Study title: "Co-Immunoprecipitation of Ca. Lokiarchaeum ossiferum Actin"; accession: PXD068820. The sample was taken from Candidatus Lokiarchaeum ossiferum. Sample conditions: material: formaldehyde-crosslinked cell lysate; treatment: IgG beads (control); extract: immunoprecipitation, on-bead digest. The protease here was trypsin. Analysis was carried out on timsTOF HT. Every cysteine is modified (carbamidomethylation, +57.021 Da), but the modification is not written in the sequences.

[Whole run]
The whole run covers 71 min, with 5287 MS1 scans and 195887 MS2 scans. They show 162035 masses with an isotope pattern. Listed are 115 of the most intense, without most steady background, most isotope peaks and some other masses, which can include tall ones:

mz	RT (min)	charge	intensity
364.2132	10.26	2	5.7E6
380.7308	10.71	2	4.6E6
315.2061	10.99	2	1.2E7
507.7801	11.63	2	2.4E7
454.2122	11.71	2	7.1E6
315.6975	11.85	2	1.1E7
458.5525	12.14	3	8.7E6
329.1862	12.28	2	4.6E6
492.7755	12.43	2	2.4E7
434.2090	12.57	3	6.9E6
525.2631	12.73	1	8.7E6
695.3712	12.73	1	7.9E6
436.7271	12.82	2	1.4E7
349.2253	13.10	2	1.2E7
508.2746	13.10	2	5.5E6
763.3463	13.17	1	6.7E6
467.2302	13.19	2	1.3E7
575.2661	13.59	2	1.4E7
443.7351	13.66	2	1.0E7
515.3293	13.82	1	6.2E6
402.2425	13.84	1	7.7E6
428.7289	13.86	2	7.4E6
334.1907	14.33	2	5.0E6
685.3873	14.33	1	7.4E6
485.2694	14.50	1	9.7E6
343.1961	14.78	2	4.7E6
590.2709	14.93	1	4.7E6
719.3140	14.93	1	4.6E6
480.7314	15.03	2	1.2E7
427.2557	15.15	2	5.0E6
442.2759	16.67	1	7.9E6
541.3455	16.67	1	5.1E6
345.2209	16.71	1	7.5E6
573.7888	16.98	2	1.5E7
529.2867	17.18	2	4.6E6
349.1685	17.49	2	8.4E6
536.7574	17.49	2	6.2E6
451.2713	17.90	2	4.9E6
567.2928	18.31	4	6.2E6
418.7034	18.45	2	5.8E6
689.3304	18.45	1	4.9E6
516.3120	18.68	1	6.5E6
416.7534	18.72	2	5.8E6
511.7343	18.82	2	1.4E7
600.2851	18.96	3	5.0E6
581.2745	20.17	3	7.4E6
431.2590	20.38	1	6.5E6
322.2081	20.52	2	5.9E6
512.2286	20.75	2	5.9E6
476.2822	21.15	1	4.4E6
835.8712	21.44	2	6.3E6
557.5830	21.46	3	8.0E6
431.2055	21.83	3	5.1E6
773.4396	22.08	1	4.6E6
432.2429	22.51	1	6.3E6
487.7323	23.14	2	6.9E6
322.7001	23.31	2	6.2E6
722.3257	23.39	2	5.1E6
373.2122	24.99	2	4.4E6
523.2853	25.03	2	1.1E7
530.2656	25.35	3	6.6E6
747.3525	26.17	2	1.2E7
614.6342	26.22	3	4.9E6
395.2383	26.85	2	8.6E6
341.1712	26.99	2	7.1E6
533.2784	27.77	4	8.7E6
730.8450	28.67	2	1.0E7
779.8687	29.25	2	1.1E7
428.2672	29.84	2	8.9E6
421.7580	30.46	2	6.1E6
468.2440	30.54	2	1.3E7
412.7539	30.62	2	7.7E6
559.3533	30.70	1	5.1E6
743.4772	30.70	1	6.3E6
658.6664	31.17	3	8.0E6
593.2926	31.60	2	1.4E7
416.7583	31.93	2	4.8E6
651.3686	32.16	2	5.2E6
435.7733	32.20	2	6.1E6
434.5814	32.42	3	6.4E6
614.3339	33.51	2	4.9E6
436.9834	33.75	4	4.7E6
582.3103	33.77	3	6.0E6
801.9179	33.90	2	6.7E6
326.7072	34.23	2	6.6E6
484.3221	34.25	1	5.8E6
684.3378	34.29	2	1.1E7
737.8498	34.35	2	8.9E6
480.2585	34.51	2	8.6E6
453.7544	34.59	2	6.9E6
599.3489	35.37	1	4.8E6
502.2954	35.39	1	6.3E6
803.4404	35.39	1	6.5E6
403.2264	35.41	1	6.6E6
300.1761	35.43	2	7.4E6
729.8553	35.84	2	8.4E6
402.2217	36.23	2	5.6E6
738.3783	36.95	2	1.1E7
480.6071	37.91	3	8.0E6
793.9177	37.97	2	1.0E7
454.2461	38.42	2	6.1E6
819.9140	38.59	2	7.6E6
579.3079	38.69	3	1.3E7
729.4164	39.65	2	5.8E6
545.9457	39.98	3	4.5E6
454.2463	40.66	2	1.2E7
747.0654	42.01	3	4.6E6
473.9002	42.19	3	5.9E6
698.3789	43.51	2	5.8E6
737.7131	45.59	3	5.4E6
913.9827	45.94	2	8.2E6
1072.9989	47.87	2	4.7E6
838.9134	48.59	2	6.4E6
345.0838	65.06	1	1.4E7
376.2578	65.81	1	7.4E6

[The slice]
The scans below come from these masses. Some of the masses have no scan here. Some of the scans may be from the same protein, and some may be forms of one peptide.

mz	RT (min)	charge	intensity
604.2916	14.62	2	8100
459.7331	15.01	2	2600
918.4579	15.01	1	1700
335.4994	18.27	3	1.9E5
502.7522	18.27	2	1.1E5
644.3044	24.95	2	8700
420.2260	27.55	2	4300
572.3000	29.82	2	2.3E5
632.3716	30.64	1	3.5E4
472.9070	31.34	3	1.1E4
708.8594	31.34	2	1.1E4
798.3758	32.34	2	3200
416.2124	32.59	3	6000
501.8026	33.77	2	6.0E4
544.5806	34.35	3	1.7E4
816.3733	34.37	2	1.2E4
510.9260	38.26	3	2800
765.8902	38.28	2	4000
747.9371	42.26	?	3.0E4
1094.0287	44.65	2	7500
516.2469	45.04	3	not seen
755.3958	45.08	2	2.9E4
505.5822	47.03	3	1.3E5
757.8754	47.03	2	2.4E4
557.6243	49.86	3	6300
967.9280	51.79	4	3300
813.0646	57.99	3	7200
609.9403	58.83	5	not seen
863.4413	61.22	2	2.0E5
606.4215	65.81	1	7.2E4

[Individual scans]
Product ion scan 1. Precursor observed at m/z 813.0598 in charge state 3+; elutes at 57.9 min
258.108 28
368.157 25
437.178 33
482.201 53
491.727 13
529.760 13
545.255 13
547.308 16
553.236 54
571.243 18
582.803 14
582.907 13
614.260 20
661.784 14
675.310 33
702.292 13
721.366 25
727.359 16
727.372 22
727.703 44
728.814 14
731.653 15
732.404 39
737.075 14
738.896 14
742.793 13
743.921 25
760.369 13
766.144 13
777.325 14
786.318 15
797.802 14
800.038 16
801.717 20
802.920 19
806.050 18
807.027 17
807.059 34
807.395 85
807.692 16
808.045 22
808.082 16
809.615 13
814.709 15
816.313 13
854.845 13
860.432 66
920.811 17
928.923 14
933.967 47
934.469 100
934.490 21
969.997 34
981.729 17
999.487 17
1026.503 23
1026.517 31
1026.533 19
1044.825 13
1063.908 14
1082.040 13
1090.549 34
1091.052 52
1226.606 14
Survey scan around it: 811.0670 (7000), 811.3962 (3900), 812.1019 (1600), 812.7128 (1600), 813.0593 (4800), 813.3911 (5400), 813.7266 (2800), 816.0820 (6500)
Best match: EQQNAFDEILHLPNLNEEQR
Reliability: 0.40
Annotated peaks: y15++ 13C at 934.469, p-NH3+++ at 807.395, y14++ at 860.432, b5-H2O at 553.236, b4-H2O at 482.201, y18++ 13C at 1091.052, y15++ at 933.967, p-H2O+++ at 807.059, y18++ at 1090.549, y5 at 675.310, y17++ at 1026.517, b2 at 258.108, b3-H2O at 368.157, y13++ at 802.920, b5 at 571.243, y8 at 999.487, y18+++ at 727.359, y8-NH3++ at 491.727, b7-NH3 at 816.313, y18-NH3++ at 1082.040

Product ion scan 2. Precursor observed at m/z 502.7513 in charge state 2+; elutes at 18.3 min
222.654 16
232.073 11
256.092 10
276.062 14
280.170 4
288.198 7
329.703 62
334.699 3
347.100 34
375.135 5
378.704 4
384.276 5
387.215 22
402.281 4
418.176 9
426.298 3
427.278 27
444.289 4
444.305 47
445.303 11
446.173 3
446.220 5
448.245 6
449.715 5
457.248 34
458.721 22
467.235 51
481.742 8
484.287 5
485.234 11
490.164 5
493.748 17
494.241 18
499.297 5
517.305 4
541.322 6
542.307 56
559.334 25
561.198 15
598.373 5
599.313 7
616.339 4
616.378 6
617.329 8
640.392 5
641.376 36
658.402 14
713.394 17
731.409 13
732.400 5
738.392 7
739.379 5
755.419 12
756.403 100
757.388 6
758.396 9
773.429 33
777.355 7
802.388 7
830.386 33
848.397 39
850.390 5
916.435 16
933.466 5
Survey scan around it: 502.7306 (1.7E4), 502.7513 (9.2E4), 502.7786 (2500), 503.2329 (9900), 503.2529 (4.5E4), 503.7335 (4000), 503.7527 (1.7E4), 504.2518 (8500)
Best match: ACDVDLRR
Reliability: 0.99
Annotated peaks: y6-NH3 at 756.403, y5++ at 329.703, y4-NH3 at 542.307, y7++ at 467.235, y3 at 444.305, y5-NH3 at 641.376, b3 at 347.100, y6 at 773.429, b7 at 830.386, y3-NH3 at 427.278, y4 at 559.334, y7-NH3++ at 458.721, y6++ at 387.215, p-NH3++ at 494.241, p-H2O++ at 493.748, y7-NH3 at 916.435, b5 at 561.198, y5 at 658.402, y6-H2O at 755.419, b2 at 232.073, a4 at 418.176, a7 at 802.388, y4-H2O at 541.322, int. CDVD at 490.164, int. VDLR at 484.287, y5-H2O at 640.392, y7 at 933.466, int. CDV at 375.135, y6-NH3++ at 378.704, y4++ at 280.170, b4 at 446.173, y3-H2O at 426.298

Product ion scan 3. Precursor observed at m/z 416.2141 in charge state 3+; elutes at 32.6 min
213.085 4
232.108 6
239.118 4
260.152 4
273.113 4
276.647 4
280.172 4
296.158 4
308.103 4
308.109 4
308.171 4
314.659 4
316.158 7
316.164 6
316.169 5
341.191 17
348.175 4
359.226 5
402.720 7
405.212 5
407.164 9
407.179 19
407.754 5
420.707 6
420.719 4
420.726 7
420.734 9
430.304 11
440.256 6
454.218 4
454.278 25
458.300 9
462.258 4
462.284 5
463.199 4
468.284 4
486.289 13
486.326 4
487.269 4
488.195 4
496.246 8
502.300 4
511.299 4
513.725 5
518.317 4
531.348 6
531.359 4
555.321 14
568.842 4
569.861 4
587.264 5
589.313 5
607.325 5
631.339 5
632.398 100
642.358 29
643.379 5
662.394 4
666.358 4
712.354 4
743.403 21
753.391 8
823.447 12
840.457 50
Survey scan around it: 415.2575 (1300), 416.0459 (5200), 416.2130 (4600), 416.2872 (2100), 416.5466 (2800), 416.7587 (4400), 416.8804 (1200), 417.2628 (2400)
Best match: FCVPTSTLGHK
Reliability: 0.99
Annotated peaks: y8 at 840.457, y6 at 642.358, y4 at 454.278, y7 at 743.403, b3 at 407.179, y3 at 341.191, y5 at 555.321, y8-NH3 at 823.447, y8++ at 420.734, b5-H2O at 587.264, b2 at 308.109, int. LGH at 308.171

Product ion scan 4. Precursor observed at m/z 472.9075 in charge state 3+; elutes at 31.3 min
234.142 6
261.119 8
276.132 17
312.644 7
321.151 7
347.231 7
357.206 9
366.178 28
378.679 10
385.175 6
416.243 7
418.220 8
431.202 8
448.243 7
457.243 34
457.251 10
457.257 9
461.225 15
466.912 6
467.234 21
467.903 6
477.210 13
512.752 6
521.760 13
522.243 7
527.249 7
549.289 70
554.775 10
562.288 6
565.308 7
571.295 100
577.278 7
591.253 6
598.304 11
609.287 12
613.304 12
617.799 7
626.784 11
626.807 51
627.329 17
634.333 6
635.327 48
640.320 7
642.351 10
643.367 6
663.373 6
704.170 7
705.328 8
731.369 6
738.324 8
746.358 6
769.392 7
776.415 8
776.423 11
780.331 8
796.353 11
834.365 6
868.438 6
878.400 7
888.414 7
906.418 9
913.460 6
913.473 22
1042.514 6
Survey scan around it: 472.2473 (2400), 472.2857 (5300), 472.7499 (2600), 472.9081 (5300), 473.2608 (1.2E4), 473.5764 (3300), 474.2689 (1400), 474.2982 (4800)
Best match: FQVEHNISDISK
Reliability: 0.99
Annotated peaks: y10++ at 571.295, y5 at 549.289, b11-H2O++ at 626.807, y11++ at 635.327, y8++ at 457.243, int. VEH at 366.178, y8 at 913.473, p-NH3+++ at 467.234, b2 at 276.132, y9++ at 521.760, b6-NH3 at 738.324, y7 at 776.415, b5++ at 321.151, b5-NH3++ at 312.644, y3 at 347.231, y8-H2O++ at 448.243, p-H2O+++ at 466.912, b7 at 868.438, y9-H2O++ at 512.752, y10-H2O++ at 562.288, y9 at 1042.514, y2 at 234.142

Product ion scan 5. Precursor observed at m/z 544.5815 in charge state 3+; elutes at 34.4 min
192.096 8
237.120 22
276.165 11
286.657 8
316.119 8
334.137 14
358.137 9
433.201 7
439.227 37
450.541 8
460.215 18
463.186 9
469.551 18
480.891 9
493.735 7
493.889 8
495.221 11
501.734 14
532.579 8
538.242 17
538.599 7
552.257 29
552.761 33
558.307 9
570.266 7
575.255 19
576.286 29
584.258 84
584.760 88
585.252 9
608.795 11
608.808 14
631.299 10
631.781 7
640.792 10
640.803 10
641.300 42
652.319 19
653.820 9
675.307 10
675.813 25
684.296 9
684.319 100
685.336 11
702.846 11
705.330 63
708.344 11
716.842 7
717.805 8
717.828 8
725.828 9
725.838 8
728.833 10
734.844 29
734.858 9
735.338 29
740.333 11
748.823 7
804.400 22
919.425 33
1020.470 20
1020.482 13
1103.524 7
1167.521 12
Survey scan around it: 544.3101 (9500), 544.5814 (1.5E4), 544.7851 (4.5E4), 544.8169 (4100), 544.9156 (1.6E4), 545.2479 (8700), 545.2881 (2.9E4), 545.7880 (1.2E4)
Best match: YTSIM[+15.9949]TDVEHYTR
Reliability: 0.99
Annotated peaks: y11++ at 684.319, y9++ 13C at 584.760, y9++ at 584.258, y5 at 705.330, y3 at 439.227, y7 at 919.425, y9-CH4SO++ 13C at 552.761, y9-CH4SO++ at 552.257, y12++ 13C at 735.338, y4 at 576.286, y12++ at 734.844, y11-NH3++ at 675.813, y6 at 804.400, a2 at 237.120, y8 at 1020.470, y9-H2O++ at 575.255, y11-CH4SO++ at 652.319, y7++ at 460.215, y8-H2O++ at 501.734, b3-H2O at 334.137, y9 at 1167.521, y2 at 276.165, y10++ at 640.803, y11-H2O++ at 675.307, int. M[+15.9949]TDV at 463.186, y12-H2O++ at 725.838

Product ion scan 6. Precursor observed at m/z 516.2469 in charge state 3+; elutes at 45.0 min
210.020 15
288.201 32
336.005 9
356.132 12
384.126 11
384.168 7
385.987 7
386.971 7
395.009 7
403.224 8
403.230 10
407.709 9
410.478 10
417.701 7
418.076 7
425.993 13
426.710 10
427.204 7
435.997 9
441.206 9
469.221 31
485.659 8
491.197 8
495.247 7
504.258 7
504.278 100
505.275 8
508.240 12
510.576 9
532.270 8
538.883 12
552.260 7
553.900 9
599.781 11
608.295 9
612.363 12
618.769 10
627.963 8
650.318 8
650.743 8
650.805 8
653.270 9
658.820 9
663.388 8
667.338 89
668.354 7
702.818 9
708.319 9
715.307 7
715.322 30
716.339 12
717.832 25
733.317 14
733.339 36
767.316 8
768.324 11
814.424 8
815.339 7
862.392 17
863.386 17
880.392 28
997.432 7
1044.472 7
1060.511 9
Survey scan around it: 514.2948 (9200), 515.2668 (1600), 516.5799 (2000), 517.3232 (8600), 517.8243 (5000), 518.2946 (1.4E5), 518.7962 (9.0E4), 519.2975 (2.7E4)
Best match: IW[+31.9898]HYTFYTDLR
Reliability: 0.90
Annotated peaks: y4 at 504.278, y5 at 667.338, b5 at 733.339, y2 at 288.201, b3 at 469.221, b5-H2O at 715.322, b6 at 880.392, b6-H2O at 862.392, y9-NH3++ at 599.781, y3 at 403.230, y6++ at 407.709, p-NH3+++ at 510.576, y9++ at 608.295, y8-H2O at 1060.511, y10-H2O++ at 708.319, y6 at 814.424, y5-NH3 at 650.318

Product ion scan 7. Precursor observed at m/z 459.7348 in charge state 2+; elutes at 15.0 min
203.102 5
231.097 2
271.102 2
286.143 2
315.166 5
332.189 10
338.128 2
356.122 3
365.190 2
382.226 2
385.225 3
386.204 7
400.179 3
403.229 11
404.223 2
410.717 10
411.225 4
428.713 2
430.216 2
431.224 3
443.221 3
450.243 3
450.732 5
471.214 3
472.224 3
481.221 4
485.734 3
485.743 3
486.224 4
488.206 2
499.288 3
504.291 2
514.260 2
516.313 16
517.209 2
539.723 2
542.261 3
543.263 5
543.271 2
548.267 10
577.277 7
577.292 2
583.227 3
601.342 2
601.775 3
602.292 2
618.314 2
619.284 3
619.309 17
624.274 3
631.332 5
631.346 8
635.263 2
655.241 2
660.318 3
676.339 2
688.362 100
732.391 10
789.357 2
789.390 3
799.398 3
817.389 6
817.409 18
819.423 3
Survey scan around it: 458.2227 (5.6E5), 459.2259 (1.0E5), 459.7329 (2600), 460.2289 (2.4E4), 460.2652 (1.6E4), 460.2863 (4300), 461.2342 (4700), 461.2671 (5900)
Best match: TEGDLANAK
Reliability: 0.99
Annotated peaks: y7 at 688.362, y8 at 817.409, y5 at 516.313, y4 at 403.229, y3 at 332.189, y6 at 631.346, y4-NH3 at 386.204, y3-NH3 at 315.166, a2 at 203.102, y5-NH3 at 499.288, y8-H2O at 799.398, b2 at 231.097

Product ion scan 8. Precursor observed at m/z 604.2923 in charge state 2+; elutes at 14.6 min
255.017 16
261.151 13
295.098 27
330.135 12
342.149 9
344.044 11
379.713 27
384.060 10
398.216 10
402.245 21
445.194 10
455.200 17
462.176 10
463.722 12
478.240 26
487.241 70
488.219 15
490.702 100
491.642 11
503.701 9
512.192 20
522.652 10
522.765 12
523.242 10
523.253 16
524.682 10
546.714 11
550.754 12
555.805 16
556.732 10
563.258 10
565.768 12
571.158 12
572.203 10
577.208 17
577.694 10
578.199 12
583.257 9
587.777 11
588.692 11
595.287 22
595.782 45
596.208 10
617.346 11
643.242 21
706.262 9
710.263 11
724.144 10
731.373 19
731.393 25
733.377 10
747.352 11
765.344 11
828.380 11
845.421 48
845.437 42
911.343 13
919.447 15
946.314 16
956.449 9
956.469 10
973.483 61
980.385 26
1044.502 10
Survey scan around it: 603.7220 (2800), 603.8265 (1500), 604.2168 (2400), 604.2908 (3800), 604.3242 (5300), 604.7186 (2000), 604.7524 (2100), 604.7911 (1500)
Best match: YAQNNSQINR
Reliability: 0.99
Annotated peaks: y8++ at 487.241, y8 at 973.483, y7 at 845.421, p-NH3++ at 595.782, y8-H2O++ at 478.240, p-H2O++ at 595.287, y3 at 402.245, y6 at 731.373, y9++ at 522.765, y5 at 617.346, y7-NH3 at 828.380, y9 at 1044.502, y8-NH3 at 956.449

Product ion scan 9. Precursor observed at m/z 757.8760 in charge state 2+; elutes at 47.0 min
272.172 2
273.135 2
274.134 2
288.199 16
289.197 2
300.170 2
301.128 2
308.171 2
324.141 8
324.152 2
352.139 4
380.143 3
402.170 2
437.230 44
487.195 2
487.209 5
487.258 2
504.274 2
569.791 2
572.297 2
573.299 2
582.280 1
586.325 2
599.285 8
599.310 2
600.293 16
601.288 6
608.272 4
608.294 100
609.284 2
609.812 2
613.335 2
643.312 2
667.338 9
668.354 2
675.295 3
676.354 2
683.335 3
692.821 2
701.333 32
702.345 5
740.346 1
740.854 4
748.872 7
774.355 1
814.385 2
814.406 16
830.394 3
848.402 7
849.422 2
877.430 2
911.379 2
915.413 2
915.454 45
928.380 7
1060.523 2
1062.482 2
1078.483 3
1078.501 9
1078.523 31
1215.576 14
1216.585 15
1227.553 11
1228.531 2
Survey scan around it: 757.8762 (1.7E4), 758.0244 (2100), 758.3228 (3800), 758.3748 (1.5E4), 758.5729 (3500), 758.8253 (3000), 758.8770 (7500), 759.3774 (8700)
Compared with scan 6, this peptide measures about 31.98 Da lighter. Recurring here: scan 6's y2, y4, y5, y6 and y9++. Shifted by that mass: that scan's b3 to 437.230, b6 to 848.402.
Best match: IWHYTFYTDLR
Reliability: 0.99
Annotated peaks: y9++ at 608.294, y7 at 915.454, b3 at 437.230, b5 at 701.333, y8 at 1078.523, y6 at 814.406, b4 at 600.293, y2 at 288.199, y9 13C at 1216.585, y9 at 1215.576, b9 at 1227.553, y5 at 667.338, y9-H2O++ at 599.285, p-H2O++ at 748.872, b6 at 848.402, int. WHY at 487.209, b6-H2O at 830.394, b5-H2O at 683.335, int. YTD at 380.143, int. HY at 301.128, b2 at 300.170, int. HY-CO at 273.135, y10-NH3++ at 692.821, y4 at 504.274, a2 at 272.172, a4 at 572.297, y8-H2O at 1060.523, y4-NH3 at 487.258, b4-H2O at 582.280

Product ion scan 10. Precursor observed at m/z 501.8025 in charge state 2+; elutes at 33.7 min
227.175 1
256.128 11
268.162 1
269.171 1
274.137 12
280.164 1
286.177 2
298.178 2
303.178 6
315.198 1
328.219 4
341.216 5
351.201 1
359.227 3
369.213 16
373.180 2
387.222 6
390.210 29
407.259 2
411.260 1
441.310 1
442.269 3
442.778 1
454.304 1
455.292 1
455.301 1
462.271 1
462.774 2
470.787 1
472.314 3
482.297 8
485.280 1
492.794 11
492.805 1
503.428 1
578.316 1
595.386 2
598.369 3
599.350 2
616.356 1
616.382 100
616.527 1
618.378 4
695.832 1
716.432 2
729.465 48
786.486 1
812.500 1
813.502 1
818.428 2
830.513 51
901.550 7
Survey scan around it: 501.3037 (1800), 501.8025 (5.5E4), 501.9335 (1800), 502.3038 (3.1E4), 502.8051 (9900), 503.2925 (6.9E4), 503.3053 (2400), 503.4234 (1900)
Best match: no reliable match

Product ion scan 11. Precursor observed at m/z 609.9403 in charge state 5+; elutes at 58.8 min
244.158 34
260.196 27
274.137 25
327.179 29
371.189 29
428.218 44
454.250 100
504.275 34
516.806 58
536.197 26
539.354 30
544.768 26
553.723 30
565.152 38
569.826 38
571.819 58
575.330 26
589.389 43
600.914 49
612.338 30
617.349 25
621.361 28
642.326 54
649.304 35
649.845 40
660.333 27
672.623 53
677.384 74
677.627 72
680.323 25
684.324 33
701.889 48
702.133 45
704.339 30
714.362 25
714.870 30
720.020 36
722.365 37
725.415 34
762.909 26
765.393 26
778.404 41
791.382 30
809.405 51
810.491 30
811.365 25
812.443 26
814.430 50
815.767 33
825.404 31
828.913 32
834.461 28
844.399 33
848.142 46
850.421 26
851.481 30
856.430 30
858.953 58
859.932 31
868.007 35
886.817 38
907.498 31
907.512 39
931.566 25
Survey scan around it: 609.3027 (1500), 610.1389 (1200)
Best match: [+42.0106]-SIVYHNVESIKDPLLFLKPIQGHDIK
Reliability: 0.60
Annotated peaks: y8++ at 454.250, b5 at 642.326, b7++ at 428.218, y8 at 907.498, b12++ 13C at 714.870, y16+++ at 621.361, y2 at 260.196, b12++ at 714.362, y6-NH3 at 680.323, y16++ at 931.566

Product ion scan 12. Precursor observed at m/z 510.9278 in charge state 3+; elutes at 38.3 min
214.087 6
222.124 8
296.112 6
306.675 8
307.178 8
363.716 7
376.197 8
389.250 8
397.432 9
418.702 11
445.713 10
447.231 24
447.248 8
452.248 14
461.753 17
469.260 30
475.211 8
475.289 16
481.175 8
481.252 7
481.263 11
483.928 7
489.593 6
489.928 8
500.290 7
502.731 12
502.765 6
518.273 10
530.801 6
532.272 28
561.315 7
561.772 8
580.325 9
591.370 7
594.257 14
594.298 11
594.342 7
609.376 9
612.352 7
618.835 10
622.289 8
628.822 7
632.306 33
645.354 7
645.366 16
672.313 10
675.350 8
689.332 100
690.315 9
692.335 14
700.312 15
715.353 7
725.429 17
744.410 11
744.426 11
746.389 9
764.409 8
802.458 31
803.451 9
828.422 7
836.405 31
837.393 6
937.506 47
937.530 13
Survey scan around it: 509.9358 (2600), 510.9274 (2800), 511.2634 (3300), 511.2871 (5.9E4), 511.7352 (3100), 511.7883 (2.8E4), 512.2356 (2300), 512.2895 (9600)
Best match: FM[+15.9949]DAIPDLHTQVK
Reliability: 0.99
Annotated peaks: y8 at 937.506, y8++ at 469.260, y6 at 725.429, y4 at 475.289, int. PDLHTQ at 692.335, b5 at 594.257, y11++ at 618.835, b4 at 481.175, p-CH4SO+++ 13C at 489.928, y5++ at 306.675, y5-H2O at 594.342, y10++ at 561.315, y5 at 612.352, p-CH4SO+++ at 489.593

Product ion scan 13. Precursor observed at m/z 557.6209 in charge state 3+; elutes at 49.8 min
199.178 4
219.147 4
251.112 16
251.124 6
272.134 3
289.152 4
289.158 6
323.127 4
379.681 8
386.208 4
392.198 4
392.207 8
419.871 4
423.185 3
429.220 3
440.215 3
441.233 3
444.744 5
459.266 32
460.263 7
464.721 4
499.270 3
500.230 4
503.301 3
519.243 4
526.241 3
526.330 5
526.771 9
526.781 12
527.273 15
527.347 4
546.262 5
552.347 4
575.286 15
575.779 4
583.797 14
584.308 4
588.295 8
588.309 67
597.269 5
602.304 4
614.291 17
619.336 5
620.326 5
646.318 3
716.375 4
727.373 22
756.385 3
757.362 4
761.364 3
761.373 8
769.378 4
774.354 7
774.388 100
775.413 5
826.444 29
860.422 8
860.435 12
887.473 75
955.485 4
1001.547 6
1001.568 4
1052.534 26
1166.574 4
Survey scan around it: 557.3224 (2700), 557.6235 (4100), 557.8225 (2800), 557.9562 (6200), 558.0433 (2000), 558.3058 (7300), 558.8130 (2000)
Best match: FMLINPEVIDQSHK
Reliability: 0.99
Annotated peaks: y7 at 826.444, y9 at 1052.534, y6 at 727.373, y5 at 614.291, y10-NH3++ at 575.286, y10++ at 583.797, y9++ at 526.771, a2 at 251.124, y5-NH3 at 597.269, b5 at 619.336, y8 at 955.485, y10 at 1166.574, b3 at 392.198, b5-NH3 at 602.304, b6 at 716.375, int. NPEV at 440.215, y4 at 499.270

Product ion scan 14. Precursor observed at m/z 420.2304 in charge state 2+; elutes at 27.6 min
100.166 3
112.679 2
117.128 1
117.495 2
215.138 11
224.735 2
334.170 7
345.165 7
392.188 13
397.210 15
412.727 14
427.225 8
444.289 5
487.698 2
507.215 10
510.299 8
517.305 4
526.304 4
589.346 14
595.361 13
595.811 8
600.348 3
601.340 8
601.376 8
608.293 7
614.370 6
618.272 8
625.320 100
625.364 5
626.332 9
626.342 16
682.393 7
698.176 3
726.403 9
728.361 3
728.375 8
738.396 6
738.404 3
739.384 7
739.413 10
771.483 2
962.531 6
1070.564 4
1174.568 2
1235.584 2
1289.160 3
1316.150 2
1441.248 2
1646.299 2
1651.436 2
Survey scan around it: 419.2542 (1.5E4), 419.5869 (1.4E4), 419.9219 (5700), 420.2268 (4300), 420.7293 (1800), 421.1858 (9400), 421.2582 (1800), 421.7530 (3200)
Best match: TIDIYSK
Reliability: 0.60
Annotated peaks: y5 at 625.320, y3 at 397.210, b2 at 215.138, y4 at 510.299, y5-NH3 at 608.293, y6 at 738.404

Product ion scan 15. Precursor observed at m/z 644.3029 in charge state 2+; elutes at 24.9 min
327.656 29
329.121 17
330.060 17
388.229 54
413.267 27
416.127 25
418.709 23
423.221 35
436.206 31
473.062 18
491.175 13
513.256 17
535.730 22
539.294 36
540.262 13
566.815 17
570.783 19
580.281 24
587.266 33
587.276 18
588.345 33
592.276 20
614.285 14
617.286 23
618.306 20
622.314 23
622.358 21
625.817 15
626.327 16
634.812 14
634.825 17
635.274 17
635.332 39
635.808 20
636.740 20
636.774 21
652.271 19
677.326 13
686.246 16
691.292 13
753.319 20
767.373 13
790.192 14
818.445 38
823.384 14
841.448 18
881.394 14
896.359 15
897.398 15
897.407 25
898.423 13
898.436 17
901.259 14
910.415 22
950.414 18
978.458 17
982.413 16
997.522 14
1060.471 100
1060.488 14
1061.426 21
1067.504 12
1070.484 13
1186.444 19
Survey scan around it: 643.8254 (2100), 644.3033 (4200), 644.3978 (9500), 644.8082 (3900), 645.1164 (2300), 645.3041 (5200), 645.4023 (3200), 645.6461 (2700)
Best match: NIYGYHETYK
Reliability: 0.90
Annotated peaks: y8 at 1060.471, y7 at 897.407, y9++ at 587.276, y4 at 540.262, y5 at 677.326

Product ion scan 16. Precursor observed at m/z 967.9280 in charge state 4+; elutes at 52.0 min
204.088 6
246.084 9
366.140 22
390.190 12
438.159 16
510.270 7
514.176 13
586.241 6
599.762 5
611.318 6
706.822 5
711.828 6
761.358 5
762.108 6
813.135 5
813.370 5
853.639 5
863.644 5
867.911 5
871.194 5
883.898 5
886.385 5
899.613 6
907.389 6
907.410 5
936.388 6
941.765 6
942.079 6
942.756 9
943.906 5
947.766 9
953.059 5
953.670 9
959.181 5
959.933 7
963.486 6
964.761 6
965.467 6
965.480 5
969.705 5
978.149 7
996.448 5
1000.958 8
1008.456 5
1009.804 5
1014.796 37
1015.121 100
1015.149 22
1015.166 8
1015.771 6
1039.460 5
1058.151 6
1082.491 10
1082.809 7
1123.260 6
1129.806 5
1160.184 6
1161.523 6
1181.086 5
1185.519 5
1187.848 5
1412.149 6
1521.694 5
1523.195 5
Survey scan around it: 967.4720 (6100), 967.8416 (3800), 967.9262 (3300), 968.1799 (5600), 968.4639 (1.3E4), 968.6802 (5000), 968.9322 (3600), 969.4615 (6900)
Best match: none found

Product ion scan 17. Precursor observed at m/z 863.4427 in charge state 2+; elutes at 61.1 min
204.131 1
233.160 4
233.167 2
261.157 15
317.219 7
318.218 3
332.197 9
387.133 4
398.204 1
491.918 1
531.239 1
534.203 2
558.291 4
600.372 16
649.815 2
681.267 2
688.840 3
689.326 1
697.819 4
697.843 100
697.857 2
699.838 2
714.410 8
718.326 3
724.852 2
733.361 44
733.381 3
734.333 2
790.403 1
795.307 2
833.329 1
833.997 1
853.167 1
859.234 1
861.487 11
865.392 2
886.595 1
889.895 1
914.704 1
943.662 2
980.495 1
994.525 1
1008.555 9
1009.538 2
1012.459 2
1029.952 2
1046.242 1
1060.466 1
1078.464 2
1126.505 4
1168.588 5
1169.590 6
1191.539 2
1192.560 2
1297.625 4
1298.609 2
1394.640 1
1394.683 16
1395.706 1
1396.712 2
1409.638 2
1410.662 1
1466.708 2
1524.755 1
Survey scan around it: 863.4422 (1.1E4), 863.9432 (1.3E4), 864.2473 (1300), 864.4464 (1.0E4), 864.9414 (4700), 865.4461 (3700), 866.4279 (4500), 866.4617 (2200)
Best match: FLAPECFFNPSVIGK
Reliability: 0.99
Annotated peaks: y12++ at 697.843, y13++ at 733.361, y6 at 600.372, y12 at 1394.683, b2 at 261.157, y8 at 861.487, b3 at 332.197, y9 at 1008.555, y7 at 714.410, y3 at 317.219, y10 13C at 1169.590, y10 at 1168.588, b9 at 1126.505, y11 at 1297.625, int. PEC at 387.133, b5 at 558.291, b6 at 718.326, y12-H2O++ at 688.840, int. PECF at 534.203, b7 at 865.392, int. PECFF at 681.267, b12 at 1409.638, y13-NH3++ at 724.852, a2 at 233.167, b8 at 1012.459, y2 at 204.131, int. NPSV at 398.204, y12-NH3++ at 689.326

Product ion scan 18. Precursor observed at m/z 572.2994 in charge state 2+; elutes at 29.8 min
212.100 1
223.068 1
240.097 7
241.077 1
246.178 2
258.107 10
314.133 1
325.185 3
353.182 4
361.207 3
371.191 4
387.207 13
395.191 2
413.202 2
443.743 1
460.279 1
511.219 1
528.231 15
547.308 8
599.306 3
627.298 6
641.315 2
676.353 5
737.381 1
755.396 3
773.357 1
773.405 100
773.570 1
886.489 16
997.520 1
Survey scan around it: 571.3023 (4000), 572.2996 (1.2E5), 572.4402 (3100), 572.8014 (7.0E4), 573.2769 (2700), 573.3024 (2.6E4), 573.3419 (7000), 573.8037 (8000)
Best match: EQIPESVDVK
Reliability: 0.99
Annotated peaks: y7 at 773.405, y8 at 886.489, int. PESVD at 528.231, y7++ at 387.207, b2 at 258.107, y5 at 547.308, b2-H2O at 240.097, int. PESVDV at 627.298, y6 at 676.353, b3 at 371.191, b3-H2O at 353.182, y7-H2O at 755.396, y3 at 361.207, y2 at 246.178, int. PESV at 413.202, y4 at 460.279, y9-NH3 at 997.520, int. PES at 314.133, y8++ at 443.743, b2-NH3 at 241.077

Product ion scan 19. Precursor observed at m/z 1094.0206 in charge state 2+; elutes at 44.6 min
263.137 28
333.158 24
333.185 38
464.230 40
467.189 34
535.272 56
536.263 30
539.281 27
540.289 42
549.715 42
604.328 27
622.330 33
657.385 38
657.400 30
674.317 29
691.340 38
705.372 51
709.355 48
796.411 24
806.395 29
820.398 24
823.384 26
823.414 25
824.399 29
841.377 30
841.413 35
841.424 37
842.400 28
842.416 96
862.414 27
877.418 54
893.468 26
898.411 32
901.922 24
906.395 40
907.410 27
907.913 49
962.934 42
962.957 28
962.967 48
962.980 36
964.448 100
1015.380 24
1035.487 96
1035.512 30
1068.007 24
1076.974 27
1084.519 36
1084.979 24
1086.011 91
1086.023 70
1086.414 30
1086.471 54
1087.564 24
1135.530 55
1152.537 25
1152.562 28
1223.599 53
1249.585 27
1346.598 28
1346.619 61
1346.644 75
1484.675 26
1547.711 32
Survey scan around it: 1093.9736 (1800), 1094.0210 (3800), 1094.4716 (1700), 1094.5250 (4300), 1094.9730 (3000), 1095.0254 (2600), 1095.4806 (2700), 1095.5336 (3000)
Best match: VYLYTSNPDVASGDGIAMASR
Reliability: 0.99
Annotated peaks: y10 at 964.448, y11 at 1035.487, y14 at 1346.644, y5 at 535.272, b10-NH3 at 1135.530, y9 at 877.418, b11 at 1223.599, y7 at 705.372, b6-H2O at 709.355, y4 at 464.230, y3 at 333.185, b7 at 841.413, b5-H2O at 622.330, y16 at 1547.711, b10 at 1152.562, b2 at 263.137, y19++ at 962.957, b4 at 539.281, y13 at 1249.585, b7-H2O at 823.384, y8 at 820.398

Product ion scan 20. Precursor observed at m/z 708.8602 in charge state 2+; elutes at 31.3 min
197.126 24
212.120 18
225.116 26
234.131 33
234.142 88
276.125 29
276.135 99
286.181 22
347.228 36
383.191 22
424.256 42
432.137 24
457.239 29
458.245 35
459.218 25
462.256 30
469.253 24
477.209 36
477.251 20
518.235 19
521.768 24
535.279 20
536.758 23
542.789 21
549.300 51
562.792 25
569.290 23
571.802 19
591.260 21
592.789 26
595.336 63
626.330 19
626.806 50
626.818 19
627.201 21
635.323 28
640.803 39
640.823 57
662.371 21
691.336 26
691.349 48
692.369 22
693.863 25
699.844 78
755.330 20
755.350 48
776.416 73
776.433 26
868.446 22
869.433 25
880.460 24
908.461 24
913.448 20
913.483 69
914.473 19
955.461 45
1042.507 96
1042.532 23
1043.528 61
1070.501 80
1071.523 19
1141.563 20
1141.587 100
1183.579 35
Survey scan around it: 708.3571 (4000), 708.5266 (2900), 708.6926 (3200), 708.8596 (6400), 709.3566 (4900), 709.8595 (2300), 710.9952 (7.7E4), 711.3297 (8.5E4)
The same neutral mass as scan 4, at another charge and at about the same time. Recurring here: scan 4's y2, y3, y7, y8, y8++, y9, y9++ and y11++.
Best match: FQVEHNISDISK
Reliability: 0.99
Annotated peaks: y10 at 1141.587, b2 at 276.135, y9 at 1042.507, y2 at 234.142, b9 at 1070.501, p-H2O++ at 699.844, y7 at 776.416, y8 at 913.483, b11-H2O++ at 626.806, b6 at 755.350, b8 at 955.461, y3 at 347.228, b10 at 1183.579, y4 at 462.256, y8++ at 457.239, y11++ at 635.323, y10-NH3++ at 562.792, y9++ at 521.768, b7 at 868.446, y6 at 662.371, y11-H2O++ at 626.330, y11-NH3++ at 626.818

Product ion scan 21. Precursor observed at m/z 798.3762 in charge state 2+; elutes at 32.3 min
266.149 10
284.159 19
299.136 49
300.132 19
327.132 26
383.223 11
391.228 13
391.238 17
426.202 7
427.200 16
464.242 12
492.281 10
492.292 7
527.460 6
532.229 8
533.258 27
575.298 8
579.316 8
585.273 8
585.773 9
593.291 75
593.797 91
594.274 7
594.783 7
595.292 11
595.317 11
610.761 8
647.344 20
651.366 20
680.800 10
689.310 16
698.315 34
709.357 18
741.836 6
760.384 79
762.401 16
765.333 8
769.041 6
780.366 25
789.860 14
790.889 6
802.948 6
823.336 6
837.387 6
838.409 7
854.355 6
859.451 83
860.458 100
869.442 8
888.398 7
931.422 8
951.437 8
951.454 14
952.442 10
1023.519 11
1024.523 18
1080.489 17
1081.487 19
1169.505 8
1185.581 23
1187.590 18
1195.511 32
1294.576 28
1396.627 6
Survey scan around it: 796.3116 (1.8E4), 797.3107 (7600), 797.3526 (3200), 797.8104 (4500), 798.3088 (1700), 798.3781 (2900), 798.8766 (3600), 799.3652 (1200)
Best match: ISTVDENEESTPFK
Reliability: 0.99
Annotated peaks: y12++ at 698.315, y10 at 1195.511, y11 at 1294.576, y9 13C at 1081.487, b3-H2O at 284.159, y9 at 1080.489, y3 at 391.238, y12-H2O++ at 689.310, p-NH3++ at 789.860, b4-H2O at 383.223, y4 at 492.281, y8 13C at 952.442, y8 at 951.437, y9-NH3++ at 532.229, y5 at 579.316, b8 at 888.398, y13++ at 741.836, y7 at 837.387

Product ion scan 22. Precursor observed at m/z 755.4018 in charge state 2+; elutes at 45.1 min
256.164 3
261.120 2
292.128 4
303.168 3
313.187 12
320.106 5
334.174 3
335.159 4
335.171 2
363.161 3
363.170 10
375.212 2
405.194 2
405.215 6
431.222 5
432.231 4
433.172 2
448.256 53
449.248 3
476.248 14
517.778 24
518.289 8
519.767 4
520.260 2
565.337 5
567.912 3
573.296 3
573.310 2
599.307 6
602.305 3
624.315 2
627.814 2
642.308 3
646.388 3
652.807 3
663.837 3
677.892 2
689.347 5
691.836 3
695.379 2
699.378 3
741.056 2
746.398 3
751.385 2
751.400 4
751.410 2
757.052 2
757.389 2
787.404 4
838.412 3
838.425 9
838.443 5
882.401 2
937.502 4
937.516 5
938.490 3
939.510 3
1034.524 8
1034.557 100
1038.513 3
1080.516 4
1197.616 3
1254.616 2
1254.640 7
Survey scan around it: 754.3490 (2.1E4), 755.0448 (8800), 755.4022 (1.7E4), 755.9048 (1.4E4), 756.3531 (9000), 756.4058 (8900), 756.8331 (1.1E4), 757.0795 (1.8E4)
Best match: LAAGYPVSGEFGLTK
Reliability: 0.99
Annotated peaks: y10 at 1034.557, a5 at 448.256, y10++ at 517.778, b5 at 476.248, b4 at 313.187, y8 at 838.425, y12 at 1254.640, y11++ at 599.307, y5 at 565.337, y7 at 751.400, y9 at 937.502, int. AGY at 292.128, y11 at 1197.616, b3 at 256.164, p-H2O++ at 746.398, y12++ at 627.814, b6 at 573.310

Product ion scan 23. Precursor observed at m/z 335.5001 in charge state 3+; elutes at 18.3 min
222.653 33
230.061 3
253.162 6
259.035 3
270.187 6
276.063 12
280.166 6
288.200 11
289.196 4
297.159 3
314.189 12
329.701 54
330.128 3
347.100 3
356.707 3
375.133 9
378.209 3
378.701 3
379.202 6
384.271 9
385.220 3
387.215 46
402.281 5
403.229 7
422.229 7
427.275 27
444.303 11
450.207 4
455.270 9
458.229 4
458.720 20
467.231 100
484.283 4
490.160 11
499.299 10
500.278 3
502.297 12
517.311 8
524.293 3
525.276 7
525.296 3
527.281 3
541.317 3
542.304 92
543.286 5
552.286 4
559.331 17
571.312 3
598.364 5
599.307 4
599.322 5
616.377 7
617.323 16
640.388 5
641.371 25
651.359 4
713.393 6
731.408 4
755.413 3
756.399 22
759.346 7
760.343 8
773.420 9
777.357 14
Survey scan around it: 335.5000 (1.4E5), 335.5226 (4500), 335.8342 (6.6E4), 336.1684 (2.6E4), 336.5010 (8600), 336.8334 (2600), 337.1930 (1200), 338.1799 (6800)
The same neutral mass as scan 2, in a different charge state and at about the same time. Recurring here: scan 2's b3, y3, y4, y4++, y5++, y6, y6++ and y7++.
Best match: ACDVDLRR
Reliability: 0.99
Annotated peaks: y7++ at 467.231, y4-NH3 at 542.304, y5++ at 329.701, y6++ at 387.215, y3++ at 222.653, y3-NH3 at 427.275, y5-NH3 at 641.371, y6-NH3 at 756.399, y7-NH3++ at 458.720, y4 at 559.331, y2-NH3 at 314.189, int. CD at 276.063, int. CDVD at 490.160, y3 at 444.303, y6 at 773.420, int. CDV at 375.133, y4++ at 280.166, y5-H2O at 640.388, int. VDLR at 484.283, y7-H2O++ at 458.229, y6-H2O at 755.413, y6-H2O++ at 378.209, b3 at 347.100, y6-NH3++ at 378.701, int. DVD at 330.128, int. DLR at 385.220, y4-H2O at 541.317

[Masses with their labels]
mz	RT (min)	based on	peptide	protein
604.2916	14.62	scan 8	YAQNNSQINR	3-isopropylmalate dehydrogenase (A0ABY6HW90)
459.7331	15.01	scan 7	TEGDLANAK	NADH:ubiquinone oxidoreductase-like 20kDa subunit domain-containing protein (A0ABY6HR48)
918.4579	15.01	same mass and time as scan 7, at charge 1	TEGDLANAK	NADH:ubiquinone oxidoreductase-like 20kDa subunit domain-containing protein (A0ABY6HR48)
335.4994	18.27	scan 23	ACDVDLRR	Actin, cytoplasmic 2 (A0ABY6HUK8)
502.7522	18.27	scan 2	ACDVDLRR	Actin, cytoplasmic 2 (A0ABY6HUK8)
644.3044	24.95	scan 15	NIYGYHETYK	Gelsolin-like domain-containing protein (A0ABY6HYW7)
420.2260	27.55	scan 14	TIDIYSK (uncertain)	3-isopropylmalate dehydrogenase (A0ABY6HW90), if the peptide is right
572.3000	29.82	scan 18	EQIPESVDVK	Actin, cytoplasmic 2 (A0ABY6HUK8)
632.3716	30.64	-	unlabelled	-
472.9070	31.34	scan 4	FQVEHNISDISK	DNA topoisomerase (ATP-hydrolyzing) (A0ABY6I0S3)
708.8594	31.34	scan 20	FQVEHNISDISK	DNA topoisomerase (ATP-hydrolyzing) (A0ABY6I0S3)
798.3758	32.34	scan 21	ISTVDENEESTPFK	Gelsolin-like domain-containing protein (A0ABY6HYW7)
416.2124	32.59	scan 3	FCVPTSTLGHK	NADH:ubiquinone oxidoreductase-like 20kDa subunit domain-containing protein (A0ABY6HR48)
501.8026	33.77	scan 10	unlabelled	-
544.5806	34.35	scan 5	YTSIM[+15.9949]TDVEHYTR	Actin, cytoplasmic 2 (A0ABY6HUK8)
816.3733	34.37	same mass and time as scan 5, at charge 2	YTSIM[+15.9949]TDVEHYTR	Actin, cytoplasmic 2 (A0ABY6HUK8)
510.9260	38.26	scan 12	FM[+15.9949]DAIPDLHTQVK	NADH:ubiquinone oxidoreductase-like 20kDa subunit domain-containing protein (A0ABY6HR48)
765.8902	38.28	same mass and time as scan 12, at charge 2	FM[+15.9949]DAIPDLHTQVK	NADH:ubiquinone oxidoreductase-like 20kDa subunit domain-containing protein (A0ABY6HR48)
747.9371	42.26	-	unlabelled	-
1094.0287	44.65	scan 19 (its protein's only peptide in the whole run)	VYLYTSNPDVASGDGIAMASR	L-aspartate oxidase (A0ABY6HYQ4) (rests on one peptide)
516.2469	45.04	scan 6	IW[+31.9898]HYTFYTDLR	Actin, cytoplasmic 2 (A0ABY6HUK8)
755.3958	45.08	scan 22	LAAGYPVSGEFGLTK	NADH:ubiquinone oxidoreductase-like 20kDa subunit domain-containing protein (A0ABY6HR48)
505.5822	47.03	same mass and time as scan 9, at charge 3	IWHYTFYTDLR	Actin, cytoplasmic 2 (A0ABY6HUK8)
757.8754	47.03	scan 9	IWHYTFYTDLR	Actin, cytoplasmic 2 (A0ABY6HUK8)
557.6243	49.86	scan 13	FMLINPEVIDQSHK	Uncharacterized protein (A0ABY6HY84)
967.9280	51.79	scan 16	unlabelled	-
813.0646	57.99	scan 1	EQQNAFDEILHLPNLNEEQR (only a guess)	-
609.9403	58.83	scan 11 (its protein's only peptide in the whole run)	[+42.0106]-SIVYHNVESIKDPLLFLKPIQGHDIK (uncertain)	atpB, if the peptide is right (rests on one peptide)
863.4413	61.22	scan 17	FLAPECFFNPSVIGK	Actin, cytoplasmic 2 (A0ABY6HUK8)
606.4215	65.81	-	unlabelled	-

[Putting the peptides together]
- Scans 2, 5, 6, 9, 17, 18 and 23: 5 peptides of Actin, cytoplasmic 2 (NEF87_003313, A0ABY6HUK8). These scans cover residues 41-53, 88-98, 258-272, 287-294 and 322-331 of its 377 residues.
- Scans 3, 7, 12 and 22: 4 peptides of NADH:ubiquinone oxidoreductase-like 20kDa subunit domain-containing protein (NEF87_001642, A0ABY6HR48). These scans cover residues 68-76, 134-146, 213-227 and 436-446 of its 450 residues.
- Scans 15 and 21: 2 peptides of Gelsolin-like domain-containing protein (NEF87_005015, A0ABY6HYW7). These scans cover residues 90-103 and 164-173 of its 250 residues.